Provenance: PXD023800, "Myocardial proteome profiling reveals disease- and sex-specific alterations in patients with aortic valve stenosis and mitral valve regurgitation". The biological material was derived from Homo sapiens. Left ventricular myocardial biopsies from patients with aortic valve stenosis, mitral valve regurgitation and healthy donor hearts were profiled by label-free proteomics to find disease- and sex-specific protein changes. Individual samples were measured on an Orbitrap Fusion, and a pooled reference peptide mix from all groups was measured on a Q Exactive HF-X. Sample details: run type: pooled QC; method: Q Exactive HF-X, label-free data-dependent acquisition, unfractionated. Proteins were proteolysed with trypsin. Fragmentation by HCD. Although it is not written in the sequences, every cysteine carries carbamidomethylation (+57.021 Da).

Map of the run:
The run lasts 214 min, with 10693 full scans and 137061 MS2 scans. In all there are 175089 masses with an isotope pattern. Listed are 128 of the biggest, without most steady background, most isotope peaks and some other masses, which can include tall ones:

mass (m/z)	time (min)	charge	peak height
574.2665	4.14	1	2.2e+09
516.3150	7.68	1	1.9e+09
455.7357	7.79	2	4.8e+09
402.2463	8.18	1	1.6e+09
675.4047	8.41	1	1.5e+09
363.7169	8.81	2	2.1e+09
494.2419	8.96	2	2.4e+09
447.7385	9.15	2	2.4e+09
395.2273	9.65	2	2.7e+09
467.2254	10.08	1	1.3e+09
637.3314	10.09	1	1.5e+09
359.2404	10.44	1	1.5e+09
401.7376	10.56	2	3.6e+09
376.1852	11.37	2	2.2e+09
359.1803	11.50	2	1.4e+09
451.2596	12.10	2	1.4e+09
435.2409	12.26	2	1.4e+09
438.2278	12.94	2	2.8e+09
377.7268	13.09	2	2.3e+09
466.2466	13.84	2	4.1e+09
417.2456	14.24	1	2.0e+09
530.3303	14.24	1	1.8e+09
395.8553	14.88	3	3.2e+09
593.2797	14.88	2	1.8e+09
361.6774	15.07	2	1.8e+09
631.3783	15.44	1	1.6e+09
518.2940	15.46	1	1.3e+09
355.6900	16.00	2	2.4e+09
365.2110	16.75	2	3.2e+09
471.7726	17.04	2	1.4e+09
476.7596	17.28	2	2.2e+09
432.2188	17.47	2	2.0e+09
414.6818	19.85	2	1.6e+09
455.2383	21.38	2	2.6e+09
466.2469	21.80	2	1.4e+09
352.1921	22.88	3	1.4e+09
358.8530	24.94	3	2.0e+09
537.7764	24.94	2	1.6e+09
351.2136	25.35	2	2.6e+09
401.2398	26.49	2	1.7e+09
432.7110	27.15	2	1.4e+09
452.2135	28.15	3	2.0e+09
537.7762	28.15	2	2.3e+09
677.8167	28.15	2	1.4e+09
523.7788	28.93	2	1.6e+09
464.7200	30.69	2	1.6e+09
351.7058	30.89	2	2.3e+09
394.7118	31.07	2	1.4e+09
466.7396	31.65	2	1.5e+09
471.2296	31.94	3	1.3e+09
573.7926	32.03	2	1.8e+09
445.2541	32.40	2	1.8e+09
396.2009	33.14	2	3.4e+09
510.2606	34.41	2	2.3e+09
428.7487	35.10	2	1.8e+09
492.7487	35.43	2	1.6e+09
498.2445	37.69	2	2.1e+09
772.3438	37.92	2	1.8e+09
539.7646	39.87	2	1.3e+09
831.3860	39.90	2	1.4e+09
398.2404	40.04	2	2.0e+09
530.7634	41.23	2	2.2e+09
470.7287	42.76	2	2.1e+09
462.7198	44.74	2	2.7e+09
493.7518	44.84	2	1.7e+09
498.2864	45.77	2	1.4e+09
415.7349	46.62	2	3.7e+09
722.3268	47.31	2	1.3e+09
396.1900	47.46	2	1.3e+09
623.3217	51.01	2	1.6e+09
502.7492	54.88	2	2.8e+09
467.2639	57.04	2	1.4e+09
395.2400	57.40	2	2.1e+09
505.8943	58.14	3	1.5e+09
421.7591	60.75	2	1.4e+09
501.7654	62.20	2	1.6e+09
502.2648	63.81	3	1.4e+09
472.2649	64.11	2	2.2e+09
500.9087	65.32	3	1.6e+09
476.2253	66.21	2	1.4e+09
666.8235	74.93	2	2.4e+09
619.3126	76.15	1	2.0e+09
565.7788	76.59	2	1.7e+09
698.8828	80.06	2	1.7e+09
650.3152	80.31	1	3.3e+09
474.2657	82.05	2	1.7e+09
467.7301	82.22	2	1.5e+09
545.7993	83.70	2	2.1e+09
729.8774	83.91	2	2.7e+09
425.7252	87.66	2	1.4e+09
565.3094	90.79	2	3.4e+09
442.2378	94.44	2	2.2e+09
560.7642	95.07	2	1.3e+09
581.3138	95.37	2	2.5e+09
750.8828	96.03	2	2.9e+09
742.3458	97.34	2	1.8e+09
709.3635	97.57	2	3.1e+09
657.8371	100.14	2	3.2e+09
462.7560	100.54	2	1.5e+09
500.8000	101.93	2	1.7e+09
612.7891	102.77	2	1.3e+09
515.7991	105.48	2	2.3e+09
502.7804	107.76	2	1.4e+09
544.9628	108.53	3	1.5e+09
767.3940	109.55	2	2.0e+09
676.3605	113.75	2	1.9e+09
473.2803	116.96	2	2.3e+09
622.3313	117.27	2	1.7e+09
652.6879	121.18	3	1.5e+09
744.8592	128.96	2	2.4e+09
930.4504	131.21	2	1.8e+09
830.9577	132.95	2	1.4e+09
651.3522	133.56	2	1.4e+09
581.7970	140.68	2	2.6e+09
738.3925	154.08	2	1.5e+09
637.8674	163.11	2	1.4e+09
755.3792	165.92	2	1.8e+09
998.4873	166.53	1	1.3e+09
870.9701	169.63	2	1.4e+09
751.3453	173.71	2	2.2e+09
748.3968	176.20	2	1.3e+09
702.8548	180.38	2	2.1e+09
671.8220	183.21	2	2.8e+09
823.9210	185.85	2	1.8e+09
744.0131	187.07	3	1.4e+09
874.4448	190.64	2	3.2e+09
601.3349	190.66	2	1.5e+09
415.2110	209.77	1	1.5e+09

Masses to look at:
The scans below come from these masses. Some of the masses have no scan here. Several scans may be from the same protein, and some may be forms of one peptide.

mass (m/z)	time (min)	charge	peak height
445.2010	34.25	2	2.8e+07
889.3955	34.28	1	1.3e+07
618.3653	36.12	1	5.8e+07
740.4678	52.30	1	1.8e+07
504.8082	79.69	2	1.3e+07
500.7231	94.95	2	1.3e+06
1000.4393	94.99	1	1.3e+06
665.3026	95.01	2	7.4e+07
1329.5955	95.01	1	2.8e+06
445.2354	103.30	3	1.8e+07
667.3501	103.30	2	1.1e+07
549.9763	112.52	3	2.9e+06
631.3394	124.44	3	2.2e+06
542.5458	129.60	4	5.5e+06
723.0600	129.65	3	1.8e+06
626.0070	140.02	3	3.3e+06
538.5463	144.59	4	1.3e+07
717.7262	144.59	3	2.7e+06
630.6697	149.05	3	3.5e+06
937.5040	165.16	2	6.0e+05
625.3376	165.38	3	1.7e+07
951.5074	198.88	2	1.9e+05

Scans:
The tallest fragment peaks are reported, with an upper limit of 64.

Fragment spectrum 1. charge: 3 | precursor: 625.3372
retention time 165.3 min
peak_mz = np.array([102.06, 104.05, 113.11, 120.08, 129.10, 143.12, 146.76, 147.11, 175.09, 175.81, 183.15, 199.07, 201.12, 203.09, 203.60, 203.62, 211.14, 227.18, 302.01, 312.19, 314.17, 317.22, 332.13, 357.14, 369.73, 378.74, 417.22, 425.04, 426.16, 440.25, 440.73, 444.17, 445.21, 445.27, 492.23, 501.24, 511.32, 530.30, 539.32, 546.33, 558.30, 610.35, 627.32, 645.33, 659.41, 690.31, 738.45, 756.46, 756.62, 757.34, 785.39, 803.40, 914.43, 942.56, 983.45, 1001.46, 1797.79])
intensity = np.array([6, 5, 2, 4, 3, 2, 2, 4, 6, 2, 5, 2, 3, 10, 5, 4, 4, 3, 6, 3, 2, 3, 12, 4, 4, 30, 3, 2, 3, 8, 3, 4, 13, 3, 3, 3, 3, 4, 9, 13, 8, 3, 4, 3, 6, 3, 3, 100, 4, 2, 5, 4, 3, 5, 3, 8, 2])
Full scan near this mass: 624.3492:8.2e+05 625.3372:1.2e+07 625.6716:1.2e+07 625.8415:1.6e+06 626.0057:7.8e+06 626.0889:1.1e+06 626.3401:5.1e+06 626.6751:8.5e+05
Ion assignments: 147.11: y1 +K | 317.22: y3 +VA | 445.27: y4 +Q | 546.33: y5 +T | 659.41: y6 +L | 756.46: y7 +P | 378.74: y7^2 | 942.56: y9 +SV | 203.09: b2 +MA | 332.13: b3 +E | 445.21: b4 +I | 558.30: b5 +L | 645.33: b6 +S | 803.40: b8 +GT | 129.10: y1-H2O | 201.12: y2-NH3 | 738.45: y7-H2O | 369.73: y7-H2O^2 | 627.32: b6-H2O | 785.39: b8-H2O | 914.43: b9-H2O | 1001.46: b10-H2O | 175.09: a2 | 417.22: a4 | 530.30: a5 | 183.15: internal-PL-CO | 211.14: internal-PL | 227.18: internal-IL | 312.19: internal-PLT | 314.17: internal-AEI | 440.25: internal-PLTQ | 539.32: internal-PLTQV | 610.35: internal-PLTQVA | 102.06: E immonium | 104.05: M immonium
Sequence: MAEILSGTESVPLTQVAK [0.99]
Source protein: Titin (TTN, Q8WZ42)

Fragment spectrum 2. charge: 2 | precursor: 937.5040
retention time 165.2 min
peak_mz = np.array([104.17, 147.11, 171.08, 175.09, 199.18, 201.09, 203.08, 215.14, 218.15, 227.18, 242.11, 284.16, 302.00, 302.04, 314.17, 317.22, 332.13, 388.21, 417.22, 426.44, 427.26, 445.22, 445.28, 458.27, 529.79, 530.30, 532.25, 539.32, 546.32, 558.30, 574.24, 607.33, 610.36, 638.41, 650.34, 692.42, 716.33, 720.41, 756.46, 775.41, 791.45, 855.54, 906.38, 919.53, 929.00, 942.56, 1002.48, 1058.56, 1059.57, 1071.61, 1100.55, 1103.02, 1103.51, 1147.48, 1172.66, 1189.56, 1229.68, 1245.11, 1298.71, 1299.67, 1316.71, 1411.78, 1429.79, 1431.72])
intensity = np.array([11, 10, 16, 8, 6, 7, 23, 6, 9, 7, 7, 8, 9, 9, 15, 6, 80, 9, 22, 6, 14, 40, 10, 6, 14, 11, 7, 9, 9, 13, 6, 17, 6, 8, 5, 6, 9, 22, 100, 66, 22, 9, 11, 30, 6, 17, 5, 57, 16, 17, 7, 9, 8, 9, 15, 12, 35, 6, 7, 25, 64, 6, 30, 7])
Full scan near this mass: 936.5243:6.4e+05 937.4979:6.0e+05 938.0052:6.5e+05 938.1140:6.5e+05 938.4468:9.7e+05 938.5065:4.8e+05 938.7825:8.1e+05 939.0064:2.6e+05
Same neutral mass as scan 1, at another charge and at about the same time. The peaks in common include that scan's b4, b5, y1, y3, y4, y5, y7 and y9.
Ion assignments: 147.11: y1 +K | 218.15: y2 +A | 317.22: y3 +V | 445.28: y4 +Q | 546.32: y5 +T | 756.46: y7 +PL | 855.54: y8 +V | 942.56: y9 +S | 1071.61: y10 +E | 1172.66: y11 +T | 1229.68: y12 +G | 1316.71: y13 +S | 1429.79: y14 +L | 203.08: b2 +MA | 332.13: b3 +E | 445.22: b4 +I | 558.30: b5 +L | 1298.71: y13-H2O | 1299.67: y13-NH3 | 650.34: y13-NH3^2 | 1411.78: y14-H2O | 175.09: a2 | 417.22: a4 | 530.30: a5 | 929.00: precursor-NH3^2 | 199.18: internal-IL-CO | 201.09: internal-AE | 215.14: internal-LT | 227.18: internal-IL | 284.16: internal-SVP | 314.17: internal-AEI | 539.32: internal-PLTQV | 610.36: internal-PLTQVA
Sequence: MAEILSGTESVPLTQVAK [0.99]
Source protein: Titin (TTN, Q8WZ42)

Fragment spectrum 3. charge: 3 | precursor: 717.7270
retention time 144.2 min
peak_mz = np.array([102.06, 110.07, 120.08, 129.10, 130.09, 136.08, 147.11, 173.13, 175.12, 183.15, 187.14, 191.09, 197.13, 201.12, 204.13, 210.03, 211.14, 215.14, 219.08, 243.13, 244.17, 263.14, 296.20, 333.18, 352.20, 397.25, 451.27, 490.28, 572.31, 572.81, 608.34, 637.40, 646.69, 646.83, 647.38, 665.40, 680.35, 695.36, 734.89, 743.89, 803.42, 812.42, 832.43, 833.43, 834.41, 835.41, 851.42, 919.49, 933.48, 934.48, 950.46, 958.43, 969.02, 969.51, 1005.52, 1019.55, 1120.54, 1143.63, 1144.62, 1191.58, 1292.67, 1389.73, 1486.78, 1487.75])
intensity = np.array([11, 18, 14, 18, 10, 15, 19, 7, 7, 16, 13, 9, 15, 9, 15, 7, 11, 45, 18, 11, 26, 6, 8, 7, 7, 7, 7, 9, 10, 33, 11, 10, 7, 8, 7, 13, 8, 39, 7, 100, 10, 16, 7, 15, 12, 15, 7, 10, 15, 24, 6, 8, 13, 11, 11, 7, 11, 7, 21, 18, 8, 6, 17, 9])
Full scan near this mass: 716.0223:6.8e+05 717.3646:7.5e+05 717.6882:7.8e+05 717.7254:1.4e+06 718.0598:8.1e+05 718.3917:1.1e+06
Ion assignments: 147.11: y1 +K | 490.28: y8^2 | 1292.67: y11 +PTD | 646.83: y11^2 | 1389.73: y12 +P | 695.36: y12^2 | 1486.78: y13 +P | 743.89: y13^2 | 812.42: y14^2 +H | 919.49: y16^2 +TL | 969.02: y17^2 +V | 1019.55: y18^2 +T | 215.14: b2 +LT | 665.40: b6 | 129.10: y1-H2O | 130.09: y1-NH3 | 734.89: y13-H2O^2 | 803.42: y14-H2O^2 | 197.13: b2-H2O | 296.20: b3-H2O | 397.25: b4-H2O | 187.14: a2 | 637.40: a6 | 173.13: internal-TV-CO | 201.12: internal-TV | 352.20: internal-TLH | 451.27: internal-VTLH | 110.07: H immonium | 120.08: F immonium
Sequence: LTVTLHPPPTDSTLRPMFK [0.99]
Source protein: Titin (TTN, Q8WZ42)

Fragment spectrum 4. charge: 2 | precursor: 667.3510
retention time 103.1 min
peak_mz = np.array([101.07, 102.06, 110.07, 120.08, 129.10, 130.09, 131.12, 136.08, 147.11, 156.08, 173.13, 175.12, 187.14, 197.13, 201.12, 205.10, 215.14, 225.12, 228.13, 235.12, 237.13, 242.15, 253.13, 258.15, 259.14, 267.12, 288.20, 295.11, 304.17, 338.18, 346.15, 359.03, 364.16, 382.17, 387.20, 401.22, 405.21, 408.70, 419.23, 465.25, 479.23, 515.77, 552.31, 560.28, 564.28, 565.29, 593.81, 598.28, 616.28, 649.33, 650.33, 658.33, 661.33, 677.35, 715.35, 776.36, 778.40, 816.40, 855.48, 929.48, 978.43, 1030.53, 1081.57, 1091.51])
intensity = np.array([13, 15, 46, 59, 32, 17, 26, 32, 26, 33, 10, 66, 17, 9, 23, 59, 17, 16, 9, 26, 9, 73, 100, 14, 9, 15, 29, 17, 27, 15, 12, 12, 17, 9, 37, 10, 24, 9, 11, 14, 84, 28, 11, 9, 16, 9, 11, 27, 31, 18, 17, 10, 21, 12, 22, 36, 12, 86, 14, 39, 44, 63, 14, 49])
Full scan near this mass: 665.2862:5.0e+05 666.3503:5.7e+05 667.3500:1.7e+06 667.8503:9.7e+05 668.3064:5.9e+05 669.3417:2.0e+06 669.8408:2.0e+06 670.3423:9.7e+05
Ion assignments: 156.08: y1 +H | 253.13: y2 +P | 382.17: y3 +E | 479.23: y4 +P | 616.28: y5 +H | 715.35: y6 +V | 816.40: y7 +T | 408.70: y7^2 | 929.48: y8 +I | 465.25: y8^2 | 1030.53: y9 +T | 515.77: y9^2 | 593.81: y11^2 +GV | 205.10: b2 +FG | 304.17: b3 +V | 405.21: b4 +T | 855.48: b8 | 1081.57: b10 +PE | 235.12: y2-H2O | 364.16: y3-H2O | 598.28: y5-H2O | 387.20: b4-H2O | 173.13: internal-VT-CO | 187.14: internal-TI-CO | 197.13: internal-TI-H2O | 201.12: internal-VT | 215.14: internal-TI | 237.13: internal-VH | 258.15: internal-GVT | 338.18: internal-TVH | 102.06: E immonium | 110.07: H immonium | 120.08: F immonium
Sequence: FGVTITVHPEPH [0.99]
Source protein: Titin (TTN, Q8WZ42)

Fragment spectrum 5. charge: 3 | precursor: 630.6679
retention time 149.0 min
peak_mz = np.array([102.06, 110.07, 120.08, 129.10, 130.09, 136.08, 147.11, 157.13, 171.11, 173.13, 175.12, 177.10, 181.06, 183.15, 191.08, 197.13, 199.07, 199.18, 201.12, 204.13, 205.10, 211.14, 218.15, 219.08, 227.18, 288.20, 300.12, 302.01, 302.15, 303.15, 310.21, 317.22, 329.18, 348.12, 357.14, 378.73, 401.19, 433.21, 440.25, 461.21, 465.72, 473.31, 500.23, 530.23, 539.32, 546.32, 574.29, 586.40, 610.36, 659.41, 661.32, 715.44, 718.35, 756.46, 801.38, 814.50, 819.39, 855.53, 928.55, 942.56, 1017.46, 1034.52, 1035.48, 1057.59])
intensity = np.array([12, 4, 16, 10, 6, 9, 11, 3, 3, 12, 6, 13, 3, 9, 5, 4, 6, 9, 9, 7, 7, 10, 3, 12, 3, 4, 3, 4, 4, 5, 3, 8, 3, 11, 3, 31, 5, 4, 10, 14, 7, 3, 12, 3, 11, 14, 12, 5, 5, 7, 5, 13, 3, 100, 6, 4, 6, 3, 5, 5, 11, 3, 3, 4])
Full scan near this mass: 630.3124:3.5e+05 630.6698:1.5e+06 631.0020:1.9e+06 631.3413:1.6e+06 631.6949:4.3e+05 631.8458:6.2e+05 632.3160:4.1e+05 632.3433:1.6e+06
Against scan 2, the neutral mass is about 15.99 Da heavier. Shared peaks include scan 2's y1, y2, y3, y5, y7, y8 and y9. Moved by the same mass: scan 2's b2 to 219.08, b3 to 348.12, b4 to 461.21, b5 to 574.29.
Ion assignments: 147.11: y1 +K | 218.15: y2 +A | 317.22: y3 +V | 546.32: y5 +TQ | 659.41: y6 +L | 756.46: y7 +P | 378.73: y7^2 | 855.53: y8 +V | 942.56: y9 +S | 219.08: b2 +M[+15.9949]A | 348.12: b3 +E | 461.21: b4 +I | 574.29: b5 +L | 661.32: b6 +S | 718.35: b7 +G | 819.39: b8 +T | 129.10: y1-H2O | 130.09: y1-NH3 | 201.12: y2-NH3 | 801.38: b8-H2O | 1017.46: b10-H2O | 191.08: a2 | 433.21: a4 | 171.11: internal-VA | 183.15: internal-PL-CO | 197.13: internal-VP | 199.18: internal-IL-CO | 211.14: internal-PL | 227.18: internal-IL | 310.21: internal-VPL | 329.18: internal-TQV | 440.25: internal-PLTQ | 539.32: internal-PLTQV | 610.36: internal-PLTQVA | 102.06: E immonium
Sequence: M[+15.9949]AEILSGTESVPLTQVAK [0.99]
Source protein: Titin (TTN, Q8WZ42)

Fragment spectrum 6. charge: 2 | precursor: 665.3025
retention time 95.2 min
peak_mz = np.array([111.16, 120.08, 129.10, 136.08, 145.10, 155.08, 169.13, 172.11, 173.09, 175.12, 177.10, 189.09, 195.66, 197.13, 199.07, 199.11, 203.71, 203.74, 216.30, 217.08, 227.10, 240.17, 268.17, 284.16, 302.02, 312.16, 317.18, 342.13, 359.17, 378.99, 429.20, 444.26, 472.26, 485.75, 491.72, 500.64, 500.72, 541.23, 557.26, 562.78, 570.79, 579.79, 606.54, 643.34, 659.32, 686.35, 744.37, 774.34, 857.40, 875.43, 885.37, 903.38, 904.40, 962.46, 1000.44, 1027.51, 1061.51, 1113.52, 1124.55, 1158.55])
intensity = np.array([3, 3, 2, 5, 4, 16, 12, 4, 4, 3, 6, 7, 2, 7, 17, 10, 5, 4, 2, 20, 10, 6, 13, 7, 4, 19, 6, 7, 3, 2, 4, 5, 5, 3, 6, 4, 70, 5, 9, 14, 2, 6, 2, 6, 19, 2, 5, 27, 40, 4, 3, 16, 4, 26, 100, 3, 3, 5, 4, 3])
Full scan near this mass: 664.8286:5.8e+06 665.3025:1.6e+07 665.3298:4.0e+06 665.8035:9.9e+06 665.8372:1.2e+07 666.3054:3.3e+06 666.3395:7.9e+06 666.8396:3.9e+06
Ion assignments: 175.12: y1 +R | 659.32: y5 | 774.34: y6 +D | 903.38: y7 +E | 1000.44: y8 +P | 500.72: y8^2 | 1113.52: y9 +L | 557.26: y9^2 | 217.08: b2 +DT | 885.37: y7-H2O | 491.72: y8-H2O^2 | 199.07: b2-H2O | 312.16: b3-H2O | 189.09: a2 | 199.11: internal-PE-CO | 227.10: internal-PE | 342.13: internal-PED | 136.08: Y immonium
Sequence: DTLPEDTGYYR [0.99]
Source protein: Titin (TTN, Q8WZ42)

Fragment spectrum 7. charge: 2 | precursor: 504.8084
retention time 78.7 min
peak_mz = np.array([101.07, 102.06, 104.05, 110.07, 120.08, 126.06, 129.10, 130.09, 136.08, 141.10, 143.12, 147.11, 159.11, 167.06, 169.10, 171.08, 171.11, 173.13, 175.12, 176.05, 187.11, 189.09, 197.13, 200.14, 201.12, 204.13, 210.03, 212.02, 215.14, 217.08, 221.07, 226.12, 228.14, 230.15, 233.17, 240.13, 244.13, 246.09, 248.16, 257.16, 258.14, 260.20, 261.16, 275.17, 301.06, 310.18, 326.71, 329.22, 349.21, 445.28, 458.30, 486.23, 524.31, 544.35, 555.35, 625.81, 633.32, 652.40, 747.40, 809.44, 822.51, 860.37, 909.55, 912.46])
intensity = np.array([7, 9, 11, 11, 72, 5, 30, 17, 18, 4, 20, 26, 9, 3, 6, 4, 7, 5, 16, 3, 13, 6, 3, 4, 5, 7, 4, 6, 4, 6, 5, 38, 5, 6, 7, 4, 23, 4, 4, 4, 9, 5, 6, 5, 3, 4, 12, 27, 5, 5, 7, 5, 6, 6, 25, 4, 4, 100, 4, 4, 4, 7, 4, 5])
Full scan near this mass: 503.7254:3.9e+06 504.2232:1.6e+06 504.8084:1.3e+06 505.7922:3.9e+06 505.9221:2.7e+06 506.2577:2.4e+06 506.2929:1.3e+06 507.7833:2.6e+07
Ion assignments: 147.11: y1 +K | 260.20: y2 +L | 458.30: y4 +PT | 555.35: y5 +P | 652.40: y6 +P | 326.71: y6^2 | 822.51: y8 +GI | 909.55: y9 +S | 187.11: b2 +VS | 244.13: b3 +G | 129.10: y1-H2O | 130.09: y1-NH3 | 169.10: b2-H2O | 226.12: b3-H2O | 159.11: a2 | 143.12: internal-GI-CO | 171.11: internal-GI | 197.13: internal-TL-H2O | 215.14: internal-TL
Sequence: VSGIPPPTLK [0.99]
Source protein: Titin (TTN, Q8WZ42)

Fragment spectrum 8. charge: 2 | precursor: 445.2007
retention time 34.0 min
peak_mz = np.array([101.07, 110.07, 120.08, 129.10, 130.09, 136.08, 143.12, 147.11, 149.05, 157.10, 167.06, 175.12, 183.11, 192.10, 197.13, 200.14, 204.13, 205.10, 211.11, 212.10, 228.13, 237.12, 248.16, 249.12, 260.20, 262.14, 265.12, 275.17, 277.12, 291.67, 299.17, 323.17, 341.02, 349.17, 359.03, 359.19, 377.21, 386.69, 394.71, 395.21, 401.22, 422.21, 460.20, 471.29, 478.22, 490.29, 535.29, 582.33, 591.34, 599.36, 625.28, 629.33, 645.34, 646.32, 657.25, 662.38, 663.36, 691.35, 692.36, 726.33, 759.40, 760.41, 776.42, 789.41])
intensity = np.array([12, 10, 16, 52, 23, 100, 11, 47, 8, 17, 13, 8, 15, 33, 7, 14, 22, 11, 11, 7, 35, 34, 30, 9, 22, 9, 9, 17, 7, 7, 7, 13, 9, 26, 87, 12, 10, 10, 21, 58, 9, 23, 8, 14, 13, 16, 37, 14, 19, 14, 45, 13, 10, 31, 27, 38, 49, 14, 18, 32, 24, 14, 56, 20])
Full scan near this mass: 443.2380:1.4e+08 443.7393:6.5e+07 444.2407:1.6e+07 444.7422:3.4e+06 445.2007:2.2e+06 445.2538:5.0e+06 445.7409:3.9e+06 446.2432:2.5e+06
Ion assignments: 147.11: y1 +K | 262.14: y2 +D | 349.17: y3 +S | 478.22: y4 +E | 625.28: y5 +F | 726.33: y6 +T | 265.12: b2 +YT | 129.10: y1-H2O | 130.09: y1-NH3 | 460.20: y4-H2O | 237.12: a2 | 120.08: F immonium | 136.08: Y immonium
Sequence: YTFESDK [0.99]
Source protein: Titin (TTN, Q8WZ42)

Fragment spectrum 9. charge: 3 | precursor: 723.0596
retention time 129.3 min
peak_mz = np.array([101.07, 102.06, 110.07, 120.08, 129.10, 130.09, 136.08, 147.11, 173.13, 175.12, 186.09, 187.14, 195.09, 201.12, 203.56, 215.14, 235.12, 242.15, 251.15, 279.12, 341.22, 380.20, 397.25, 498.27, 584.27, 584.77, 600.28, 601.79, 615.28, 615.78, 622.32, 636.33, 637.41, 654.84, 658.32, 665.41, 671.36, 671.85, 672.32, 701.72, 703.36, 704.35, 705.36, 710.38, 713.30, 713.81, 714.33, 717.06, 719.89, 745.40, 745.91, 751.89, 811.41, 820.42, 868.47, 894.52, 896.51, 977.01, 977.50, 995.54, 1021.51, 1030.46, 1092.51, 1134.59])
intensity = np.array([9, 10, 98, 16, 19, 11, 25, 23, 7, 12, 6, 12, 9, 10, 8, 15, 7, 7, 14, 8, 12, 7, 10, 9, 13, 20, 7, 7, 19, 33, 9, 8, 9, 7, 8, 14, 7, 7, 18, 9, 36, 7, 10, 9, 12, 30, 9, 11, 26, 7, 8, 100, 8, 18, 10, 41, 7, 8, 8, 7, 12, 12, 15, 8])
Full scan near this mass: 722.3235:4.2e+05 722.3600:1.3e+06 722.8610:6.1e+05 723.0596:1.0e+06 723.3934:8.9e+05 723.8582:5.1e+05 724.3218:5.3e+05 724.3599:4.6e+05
Relative to scan 3, this peptide measures about 16.00 Da heavier. Recurring here: scan 3's b2 and y1. Moved by the same mass, divided by the ion's charge: that scan's y8^2 to 498.27, y11^2 to 654.84, y12^2 to 703.36, y13^2 to 751.89, y14^2 to 820.42.
Ion assignments: 147.11: y1 +K | 995.54: y8 | 498.27: y8^2 | 654.84: y11^2 +PTD | 703.36: y12^2 +P | 751.89: y13^2 +P | 820.42: y14^2 +H | 977.01: y17^2 +VTL | 215.14: b2 +LT | 129.10: y1-H2O | 130.09: y1-NH3 | 671.36: y12-CH4SO^2 | 719.89: y13-CH4SO^2 | 811.41: y14-H2O^2 | 397.25: b4-H2O | 187.14: a2 | 701.72: precursor-CH4SO^3 | 717.06: precursor-H2O^3 | 173.13: internal-TV-CO | 201.12: internal-TV | 235.12: internal-HP | 251.15: internal-LH | 110.07: H immonium | 120.08: F immonium
Sequence: LTVTLHPPPTDSTLRPM[+15.9949]FK [0.90]
Source protein: Titin (TTN, Q8WZ42)

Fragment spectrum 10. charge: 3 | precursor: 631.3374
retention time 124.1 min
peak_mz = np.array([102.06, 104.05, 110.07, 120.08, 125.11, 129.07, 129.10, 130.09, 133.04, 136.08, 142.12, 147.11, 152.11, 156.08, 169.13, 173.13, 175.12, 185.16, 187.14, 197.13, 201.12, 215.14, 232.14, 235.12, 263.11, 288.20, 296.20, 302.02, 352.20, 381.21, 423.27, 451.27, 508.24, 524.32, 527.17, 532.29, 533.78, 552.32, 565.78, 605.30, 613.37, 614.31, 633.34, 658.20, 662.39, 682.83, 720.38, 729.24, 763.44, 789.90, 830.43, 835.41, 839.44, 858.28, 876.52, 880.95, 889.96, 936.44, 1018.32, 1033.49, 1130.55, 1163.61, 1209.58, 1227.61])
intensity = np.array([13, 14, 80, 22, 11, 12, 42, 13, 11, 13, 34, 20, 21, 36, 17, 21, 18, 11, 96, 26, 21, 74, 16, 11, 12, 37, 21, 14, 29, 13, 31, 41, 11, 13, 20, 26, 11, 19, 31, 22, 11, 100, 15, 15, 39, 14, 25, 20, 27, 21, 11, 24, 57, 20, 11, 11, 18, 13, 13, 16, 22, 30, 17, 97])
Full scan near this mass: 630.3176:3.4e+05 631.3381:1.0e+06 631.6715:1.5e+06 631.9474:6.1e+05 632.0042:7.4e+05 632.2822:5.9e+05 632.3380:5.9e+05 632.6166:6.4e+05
Against scan 9, this peptide measures about 275.17 Da lighter. Shared peaks include scan 9's b2. Shifted by that mass, divided by the ion's charge: that scan's y8 to 720.38 (y6 here), y12^2 to 565.78 (y10^2 here), y13^2 to 614.31 (y11^2 here), y14^2 to 682.83 (y12^2 here), y17^2 to 839.44 (y15^2 here).
Ion assignments: 263.11: y2 +P[+15.9949]M | 532.29: y4 +LR | 633.34: y5 +T | 720.38: y6 +S | 835.41: y7 +D | 936.44: y8 +T | 1033.49: y9 +P | 1130.55: y10 +P | 565.78: y10^2 | 1227.61: y11 +P | 614.31: y11^2 | 682.83: y12^2 +H | 789.90: y14^2 +TL | 839.44: y15^2 +V | 889.96: y16^2 +T | 215.14: b2 +LT | 508.24: y9-H2O^2 | 1209.58: y11-H2O | 605.30: y11-H2O^2 | 830.43: y15-H2O^2 | 880.95: y16-H2O^2 | 197.13: b2-H2O | 296.20: b3-H2O | 187.14: a2 | 173.13: internal-TV-CO | 201.12: internal-TV | 235.12: internal-HP | 352.20: internal-TLH | 451.27: internal-VTLH | 104.05: M immonium | 110.07: H immonium
Sequence: LTVTLHPPPTDSTLRP[+15.9949]M [0.60]; or LTVTLHPPPTDSTLRPM[+15.9949] [0.35]
The doubt is over which residue is modified.
Source protein: Titin (TTN, Q8WZ42)

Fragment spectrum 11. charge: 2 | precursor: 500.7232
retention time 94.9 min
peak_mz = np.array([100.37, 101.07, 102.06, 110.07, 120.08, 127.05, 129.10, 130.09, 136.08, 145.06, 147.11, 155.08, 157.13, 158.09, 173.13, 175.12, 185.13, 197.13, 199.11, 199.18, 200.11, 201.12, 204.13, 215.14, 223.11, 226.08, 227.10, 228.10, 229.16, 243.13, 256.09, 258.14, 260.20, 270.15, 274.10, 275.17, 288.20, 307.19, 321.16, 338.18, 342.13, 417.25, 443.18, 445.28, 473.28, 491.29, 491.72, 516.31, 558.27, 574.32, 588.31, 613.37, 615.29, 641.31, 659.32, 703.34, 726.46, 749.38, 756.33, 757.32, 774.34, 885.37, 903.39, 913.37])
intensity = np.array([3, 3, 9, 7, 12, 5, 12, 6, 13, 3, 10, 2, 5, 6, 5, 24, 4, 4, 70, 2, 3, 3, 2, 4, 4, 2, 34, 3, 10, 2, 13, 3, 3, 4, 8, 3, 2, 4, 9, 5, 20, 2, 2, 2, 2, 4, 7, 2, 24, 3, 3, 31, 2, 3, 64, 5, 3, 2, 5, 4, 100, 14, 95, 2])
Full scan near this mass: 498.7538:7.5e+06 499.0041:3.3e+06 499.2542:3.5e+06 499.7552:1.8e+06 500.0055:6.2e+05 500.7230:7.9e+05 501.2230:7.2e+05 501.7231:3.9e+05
Compared with scan 6, the neutral mass is about 329.16 Da lighter. Recurring here: scan 6's y1, y5, y6 and y7.
Ion assignments: 175.12: y1 +R | 338.18: y2 +Y | 558.27: y4 +GY | 659.32: y5 +T | 774.34: y6 +D | 903.39: y7 +E | 227.10: b2 +PE | 342.13: b3 +D | 443.18: b4 +T | 158.09: y1-NH3 | 321.16: y2-NH3 | 641.31: y5-H2O | 756.33: y6-H2O | 757.32: y6-NH3 | 885.37: y7-H2O | 199.11: a2 | 491.72: precursor-H2O^2 | 256.09: internal-DTG-H2O | 274.10: internal-DTG | 102.06: E immonium | 136.08: Y immonium
Sequence: PEDTGYYR [0.99]
Source protein: Titin (TTN, Q8WZ42)

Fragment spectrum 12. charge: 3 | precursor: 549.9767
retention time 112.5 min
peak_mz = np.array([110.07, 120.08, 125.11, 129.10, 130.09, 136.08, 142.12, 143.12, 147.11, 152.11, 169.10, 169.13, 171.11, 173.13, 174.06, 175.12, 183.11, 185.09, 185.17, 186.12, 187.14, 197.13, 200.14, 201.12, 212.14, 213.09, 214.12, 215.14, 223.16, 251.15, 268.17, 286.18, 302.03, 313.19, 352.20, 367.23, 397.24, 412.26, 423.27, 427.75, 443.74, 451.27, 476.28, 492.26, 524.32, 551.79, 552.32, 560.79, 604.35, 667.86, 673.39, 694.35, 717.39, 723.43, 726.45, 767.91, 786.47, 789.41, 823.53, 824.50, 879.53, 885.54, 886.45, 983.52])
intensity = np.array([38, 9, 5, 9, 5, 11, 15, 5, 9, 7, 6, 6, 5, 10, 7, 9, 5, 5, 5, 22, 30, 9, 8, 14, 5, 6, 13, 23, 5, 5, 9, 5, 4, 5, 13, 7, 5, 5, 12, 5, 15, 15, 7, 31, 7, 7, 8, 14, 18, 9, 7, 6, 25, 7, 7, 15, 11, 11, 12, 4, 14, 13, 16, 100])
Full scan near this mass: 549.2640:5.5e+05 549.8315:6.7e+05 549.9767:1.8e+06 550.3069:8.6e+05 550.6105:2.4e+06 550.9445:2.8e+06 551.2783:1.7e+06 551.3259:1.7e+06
Compared with scan 3, the neutral mass is about 503.25 Da lighter. The peaks in common include that scan's b2. Moved by the same mass, divided by the ion's charge: scan 3's y11 to 789.41 (y7 here), y12^2 to 443.74 (y8^2 here), y13 to 983.52 (y9 here), y13^2 to 492.26 (y9^2 here), y14^2 to 560.79 (y10^2 here).
Ion assignments: 175.12: y1 +R | 476.28: y4 +STL | 789.41: y7 +PTD | 886.45: y8 +P | 443.74: y8^2 | 983.52: y9 +P | 492.26: y9^2 | 560.79: y10^2 +H | 667.86: y12^2 +TL | 717.39: y13^2 +V | 767.91: y14^2 +T | 215.14: b2 +LT | 186.12: y3-H2O^2 | 551.79: y10-H2O^2 | 197.13: b2-H2O | 397.24: b4-H2O | 187.14: a2 | 173.13: internal-TV-CO | 183.11: internal-TV-H2O | 201.12: internal-TV | 223.16: internal-LH-CO | 251.15: internal-LH | 352.20: internal-TLH | 451.27: internal-VTLH | 110.07: H immonium
Sequence: LTVTLHPPPTDSTLR [0.99]
Source protein: Titin (TTN, Q8WZ42)

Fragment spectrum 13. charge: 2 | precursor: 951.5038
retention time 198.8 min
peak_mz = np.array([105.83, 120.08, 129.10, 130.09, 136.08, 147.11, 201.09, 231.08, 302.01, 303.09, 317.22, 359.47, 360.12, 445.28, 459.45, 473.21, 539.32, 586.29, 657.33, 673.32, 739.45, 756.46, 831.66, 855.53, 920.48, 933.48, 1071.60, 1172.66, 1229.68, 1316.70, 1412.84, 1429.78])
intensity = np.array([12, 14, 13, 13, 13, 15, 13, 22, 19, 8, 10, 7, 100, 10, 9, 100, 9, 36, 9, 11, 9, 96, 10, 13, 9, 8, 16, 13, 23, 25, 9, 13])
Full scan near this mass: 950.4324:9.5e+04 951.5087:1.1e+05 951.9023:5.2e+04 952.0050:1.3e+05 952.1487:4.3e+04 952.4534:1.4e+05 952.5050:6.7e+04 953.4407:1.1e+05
Relative to scan 2, the neutral mass is about 28.00 Da heavier. The peaks in common include that scan's y4, y7, y8, y10, y11, y12, y13 and y14. Shifted by that mass: scan 2's b2 to 231.08, b3 to 360.12, b4 to 473.21, b5 to 586.29.
Ion assignments: 147.11: y1 +K | 317.22: y3 +VA | 445.28: y4 +Q | 756.46: y7 +PLT | 855.53: y8 +V | 1071.60: y10 +ES | 1172.66: y11 +T | 1229.68: y12 +G | 1316.70: y13 +S | 1429.78: y14 +L | 231.08: b2 +[+27.9949]-MA | 360.12: b3 +E | 473.21: b4 +I | 586.29: b5 +L | 673.32: b6 +S | 129.10: y1-H2O | 130.09: y1-NH3 | 201.09: internal-AE | 539.32: internal-PLTQV
Sequence: [+27.9949]-MAEILSGTESVPLTQVAK [0.90]
Source protein: Titin (TTN, Q8WZ42)

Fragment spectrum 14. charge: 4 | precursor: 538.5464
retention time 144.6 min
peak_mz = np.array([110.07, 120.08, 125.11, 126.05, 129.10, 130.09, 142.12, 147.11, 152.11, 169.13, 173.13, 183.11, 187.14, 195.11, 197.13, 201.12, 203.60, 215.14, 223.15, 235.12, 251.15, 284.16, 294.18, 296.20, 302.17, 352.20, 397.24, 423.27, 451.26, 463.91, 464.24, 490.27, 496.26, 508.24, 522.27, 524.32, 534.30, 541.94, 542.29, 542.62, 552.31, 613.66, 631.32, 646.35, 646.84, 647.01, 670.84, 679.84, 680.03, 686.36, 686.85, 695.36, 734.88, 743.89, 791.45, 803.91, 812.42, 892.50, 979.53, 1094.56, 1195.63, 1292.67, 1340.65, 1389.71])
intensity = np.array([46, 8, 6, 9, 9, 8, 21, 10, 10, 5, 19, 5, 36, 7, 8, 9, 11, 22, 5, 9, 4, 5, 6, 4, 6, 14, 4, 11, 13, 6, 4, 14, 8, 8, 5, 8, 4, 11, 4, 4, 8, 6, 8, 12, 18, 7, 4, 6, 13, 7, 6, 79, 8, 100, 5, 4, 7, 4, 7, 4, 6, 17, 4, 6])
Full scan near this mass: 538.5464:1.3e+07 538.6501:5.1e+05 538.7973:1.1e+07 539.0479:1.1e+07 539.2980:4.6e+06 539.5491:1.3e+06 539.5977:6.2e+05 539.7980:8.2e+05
Same neutral mass as scan 3, in a different charge state and at about the same time. Shared peaks include scan 3's y1, y8^2, y11, y11^2, y12, y12^2, y13^2 and y14^2.
Ion assignments: 147.11: y1 +K | 294.18: y2 +F | 522.27: y4 +PM | 791.45: y6 +LR | 892.50: y7 +T | 979.53: y8 +S | 490.27: y8^2 | 1094.56: y9 +D | 1195.63: y10 +T | 1292.67: y11 +P | 646.84: y11^2 | 1389.71: y12 +P | 695.36: y12^2 | 463.91: y12^3 | 743.89: y13^2 +P | 496.26: y13^3 | 812.42: y14^2 +H | 541.94: y14^3 | 646.35: y17^3 +VTL | 680.03: y18^3 +T | 215.14: b2 +LT | 129.10: y1-H2O | 130.09: y1-NH3 | 686.36: y12-H2O^2 | 686.85: y12-NH3^2 | 734.88: y13-H2O^2 | 803.91: y14-NH3^2 | 197.13: b2-H2O | 296.20: b3-H2O | 397.24: b4-H2O | 187.14: a2 | 173.13: internal-TV-CO | 183.11: internal-TV-H2O | 195.11: internal-PP | 201.12: internal-TV | 223.15: internal-LH-CO | 235.12: internal-HP | 251.15: internal-LH | 284.16: internal-TVT-H2O | 302.17: internal-TVT | 352.20: internal-TLH | 451.26: internal-VTLH | 508.24: internal-PPPTD | 110.07: H immonium | 120.08: F immonium
Sequence: LTVTLHPPPTDSTLRPMFK [0.99]
Source protein: Titin (TTN, Q8WZ42)

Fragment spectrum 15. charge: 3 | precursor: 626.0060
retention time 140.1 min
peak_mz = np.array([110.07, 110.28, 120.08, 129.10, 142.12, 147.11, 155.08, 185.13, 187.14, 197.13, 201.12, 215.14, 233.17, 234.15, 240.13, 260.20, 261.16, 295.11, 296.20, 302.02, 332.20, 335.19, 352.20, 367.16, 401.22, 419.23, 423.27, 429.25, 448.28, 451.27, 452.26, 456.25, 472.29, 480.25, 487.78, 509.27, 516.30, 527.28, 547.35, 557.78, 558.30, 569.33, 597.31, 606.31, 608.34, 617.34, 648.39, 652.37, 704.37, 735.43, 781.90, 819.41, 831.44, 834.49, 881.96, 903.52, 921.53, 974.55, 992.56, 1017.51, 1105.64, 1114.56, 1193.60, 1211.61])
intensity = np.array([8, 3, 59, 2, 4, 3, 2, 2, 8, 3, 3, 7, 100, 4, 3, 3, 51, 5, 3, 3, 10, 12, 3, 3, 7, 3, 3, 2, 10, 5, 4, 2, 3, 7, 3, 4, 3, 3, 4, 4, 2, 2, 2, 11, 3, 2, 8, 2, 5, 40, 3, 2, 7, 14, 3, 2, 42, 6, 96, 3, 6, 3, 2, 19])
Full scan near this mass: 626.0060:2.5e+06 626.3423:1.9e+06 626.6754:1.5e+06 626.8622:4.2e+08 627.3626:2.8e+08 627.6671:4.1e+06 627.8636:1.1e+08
Against scan 12, the neutral mass is about 228.09 Da heavier. Shared peaks include that scan's b2. Moved by the same mass, divided by the ion's charge: that scan's y4 to 704.37 (y6 here), y7 to 1017.51 (y9 here), y8 to 1114.56 (y10 here), y8^2 to 557.78 (y10^2 here), y9 to 1211.61 (y11 here).
Ion assignments: 516.30: y4 | 617.34: y5 +T | 704.37: y6 +S | 819.41: y7 +D | 1017.51: y9 +PT | 1114.56: y10 +P | 557.78: y10^2 | 1211.61: y11 +P | 606.31: y11^2 | 781.90: y14^2 +TLH | 831.44: y15^2 +V | 881.96: y16^2 +T | 215.14: b2 +LT | 1193.60: y11-H2O | 597.31: y11-H2O^2 | 197.13: b2-H2O | 296.20: b3-H2O | 187.14: a2 | 110.07: H immonium
Sequence: LTVTLHPPPTDSTLRPM [0.90]
Source protein: Titin (TTN, Q8WZ42)

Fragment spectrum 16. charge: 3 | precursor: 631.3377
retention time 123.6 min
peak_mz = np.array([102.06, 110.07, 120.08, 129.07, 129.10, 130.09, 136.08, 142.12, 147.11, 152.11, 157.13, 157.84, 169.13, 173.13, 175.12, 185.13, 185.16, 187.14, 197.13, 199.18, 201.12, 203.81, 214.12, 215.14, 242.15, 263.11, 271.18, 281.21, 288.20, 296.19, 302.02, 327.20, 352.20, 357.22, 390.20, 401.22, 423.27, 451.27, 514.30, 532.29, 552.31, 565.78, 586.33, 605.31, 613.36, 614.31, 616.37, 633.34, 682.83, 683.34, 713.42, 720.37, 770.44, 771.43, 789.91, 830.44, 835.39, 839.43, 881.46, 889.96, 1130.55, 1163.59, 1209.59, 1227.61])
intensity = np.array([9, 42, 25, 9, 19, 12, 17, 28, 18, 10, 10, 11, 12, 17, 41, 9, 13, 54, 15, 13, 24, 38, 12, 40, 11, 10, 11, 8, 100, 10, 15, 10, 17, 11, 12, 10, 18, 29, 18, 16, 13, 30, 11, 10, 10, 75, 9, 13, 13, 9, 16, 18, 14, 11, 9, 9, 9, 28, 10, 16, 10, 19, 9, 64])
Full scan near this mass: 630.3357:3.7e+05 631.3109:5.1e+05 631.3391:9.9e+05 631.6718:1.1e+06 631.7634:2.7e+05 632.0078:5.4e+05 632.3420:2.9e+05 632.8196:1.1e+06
Against scan 15, this peptide measures about 16.00 Da heavier. The peaks in common include that scan's b2. Shifted by that mass: scan 15's y4 to 532.29, y5 to 633.34, y6 to 720.37, y7 to 835.39, y10 to 1130.55.
Ion assignments: 263.11: y2 +P[+15.9949]M | 532.29: y4 +LR | 633.34: y5 +T | 720.37: y6 +S | 835.39: y7 +D | 1130.55: y10 +PPT | 565.78: y10^2 | 1227.61: y11 +P | 614.31: y11^2 | 682.83: y12^2 +H | 789.91: y14^2 +TL | 839.43: y15^2 +V | 889.96: y16^2 +T | 215.14: b2 +LT | 1209.59: y11-H2O | 605.31: y11-H2O^2 | 830.44: y15-H2O^2 | 881.46: y16-NH3^2 | 197.13: b2-H2O | 296.19: b3-H2O | 187.14: a2 | 173.13: internal-TV-CO | 201.12: internal-TV | 352.20: internal-TLH | 451.27: internal-VTLH | 110.07: H immonium
Sequence: LTVTLHPPPTDSTLRP[+15.9949]M [0.60]; or LTVTLHPPPTDSTLRPM[+15.9949] [0.35]
The doubt is over which residue is modified.
Source protein: Titin (TTN, Q8WZ42)

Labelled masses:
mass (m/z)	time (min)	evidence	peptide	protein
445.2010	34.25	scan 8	YTFESDK	TTN
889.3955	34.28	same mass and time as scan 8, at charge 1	YTFESDK	TTN
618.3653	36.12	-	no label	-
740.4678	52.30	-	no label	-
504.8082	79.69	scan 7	VSGIPPPTLK	TTN
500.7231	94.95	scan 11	PEDTGYYR	TTN
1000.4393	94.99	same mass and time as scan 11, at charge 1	PEDTGYYR	TTN
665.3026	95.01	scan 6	DTLPEDTGYYR	TTN
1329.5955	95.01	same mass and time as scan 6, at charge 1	DTLPEDTGYYR	TTN
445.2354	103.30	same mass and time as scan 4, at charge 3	FGVTITVHPEPH	TTN
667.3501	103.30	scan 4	FGVTITVHPEPH	TTN
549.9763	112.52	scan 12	LTVTLHPPPTDSTLR	TTN
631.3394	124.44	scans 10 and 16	LTVTLHPPPTDSTLRP[+15.9949]M (site uncertain)	TTN
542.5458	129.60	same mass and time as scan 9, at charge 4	LTVTLHPPPTDSTLRPM[+15.9949]FK	TTN
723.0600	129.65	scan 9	LTVTLHPPPTDSTLRPM[+15.9949]FK	TTN
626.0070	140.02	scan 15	LTVTLHPPPTDSTLRPM	TTN
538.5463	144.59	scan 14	LTVTLHPPPTDSTLRPMFK	TTN
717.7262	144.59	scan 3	LTVTLHPPPTDSTLRPMFK	TTN
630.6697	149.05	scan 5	M[+15.9949]AEILSGTESVPLTQVAK	TTN
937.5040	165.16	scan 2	MAEILSGTESVPLTQVAK	TTN
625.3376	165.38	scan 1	MAEILSGTESVPLTQVAK	TTN
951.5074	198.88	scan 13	[+27.9949]-MAEILSGTESVPLTQVAK	TTN

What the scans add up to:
- Scans 1, 2, 3, 4, 5, 6, 7, 8, 9, 10, 11, 12, 13, 14, 15 and 16: 9 peptides of Titin (TTN, Q8WZ42). These scans cover residues 32636-32647, 32666-32672, 32707-32725, 32745-32754, 32784-32794 and 32842-32859 of its 34350 residues.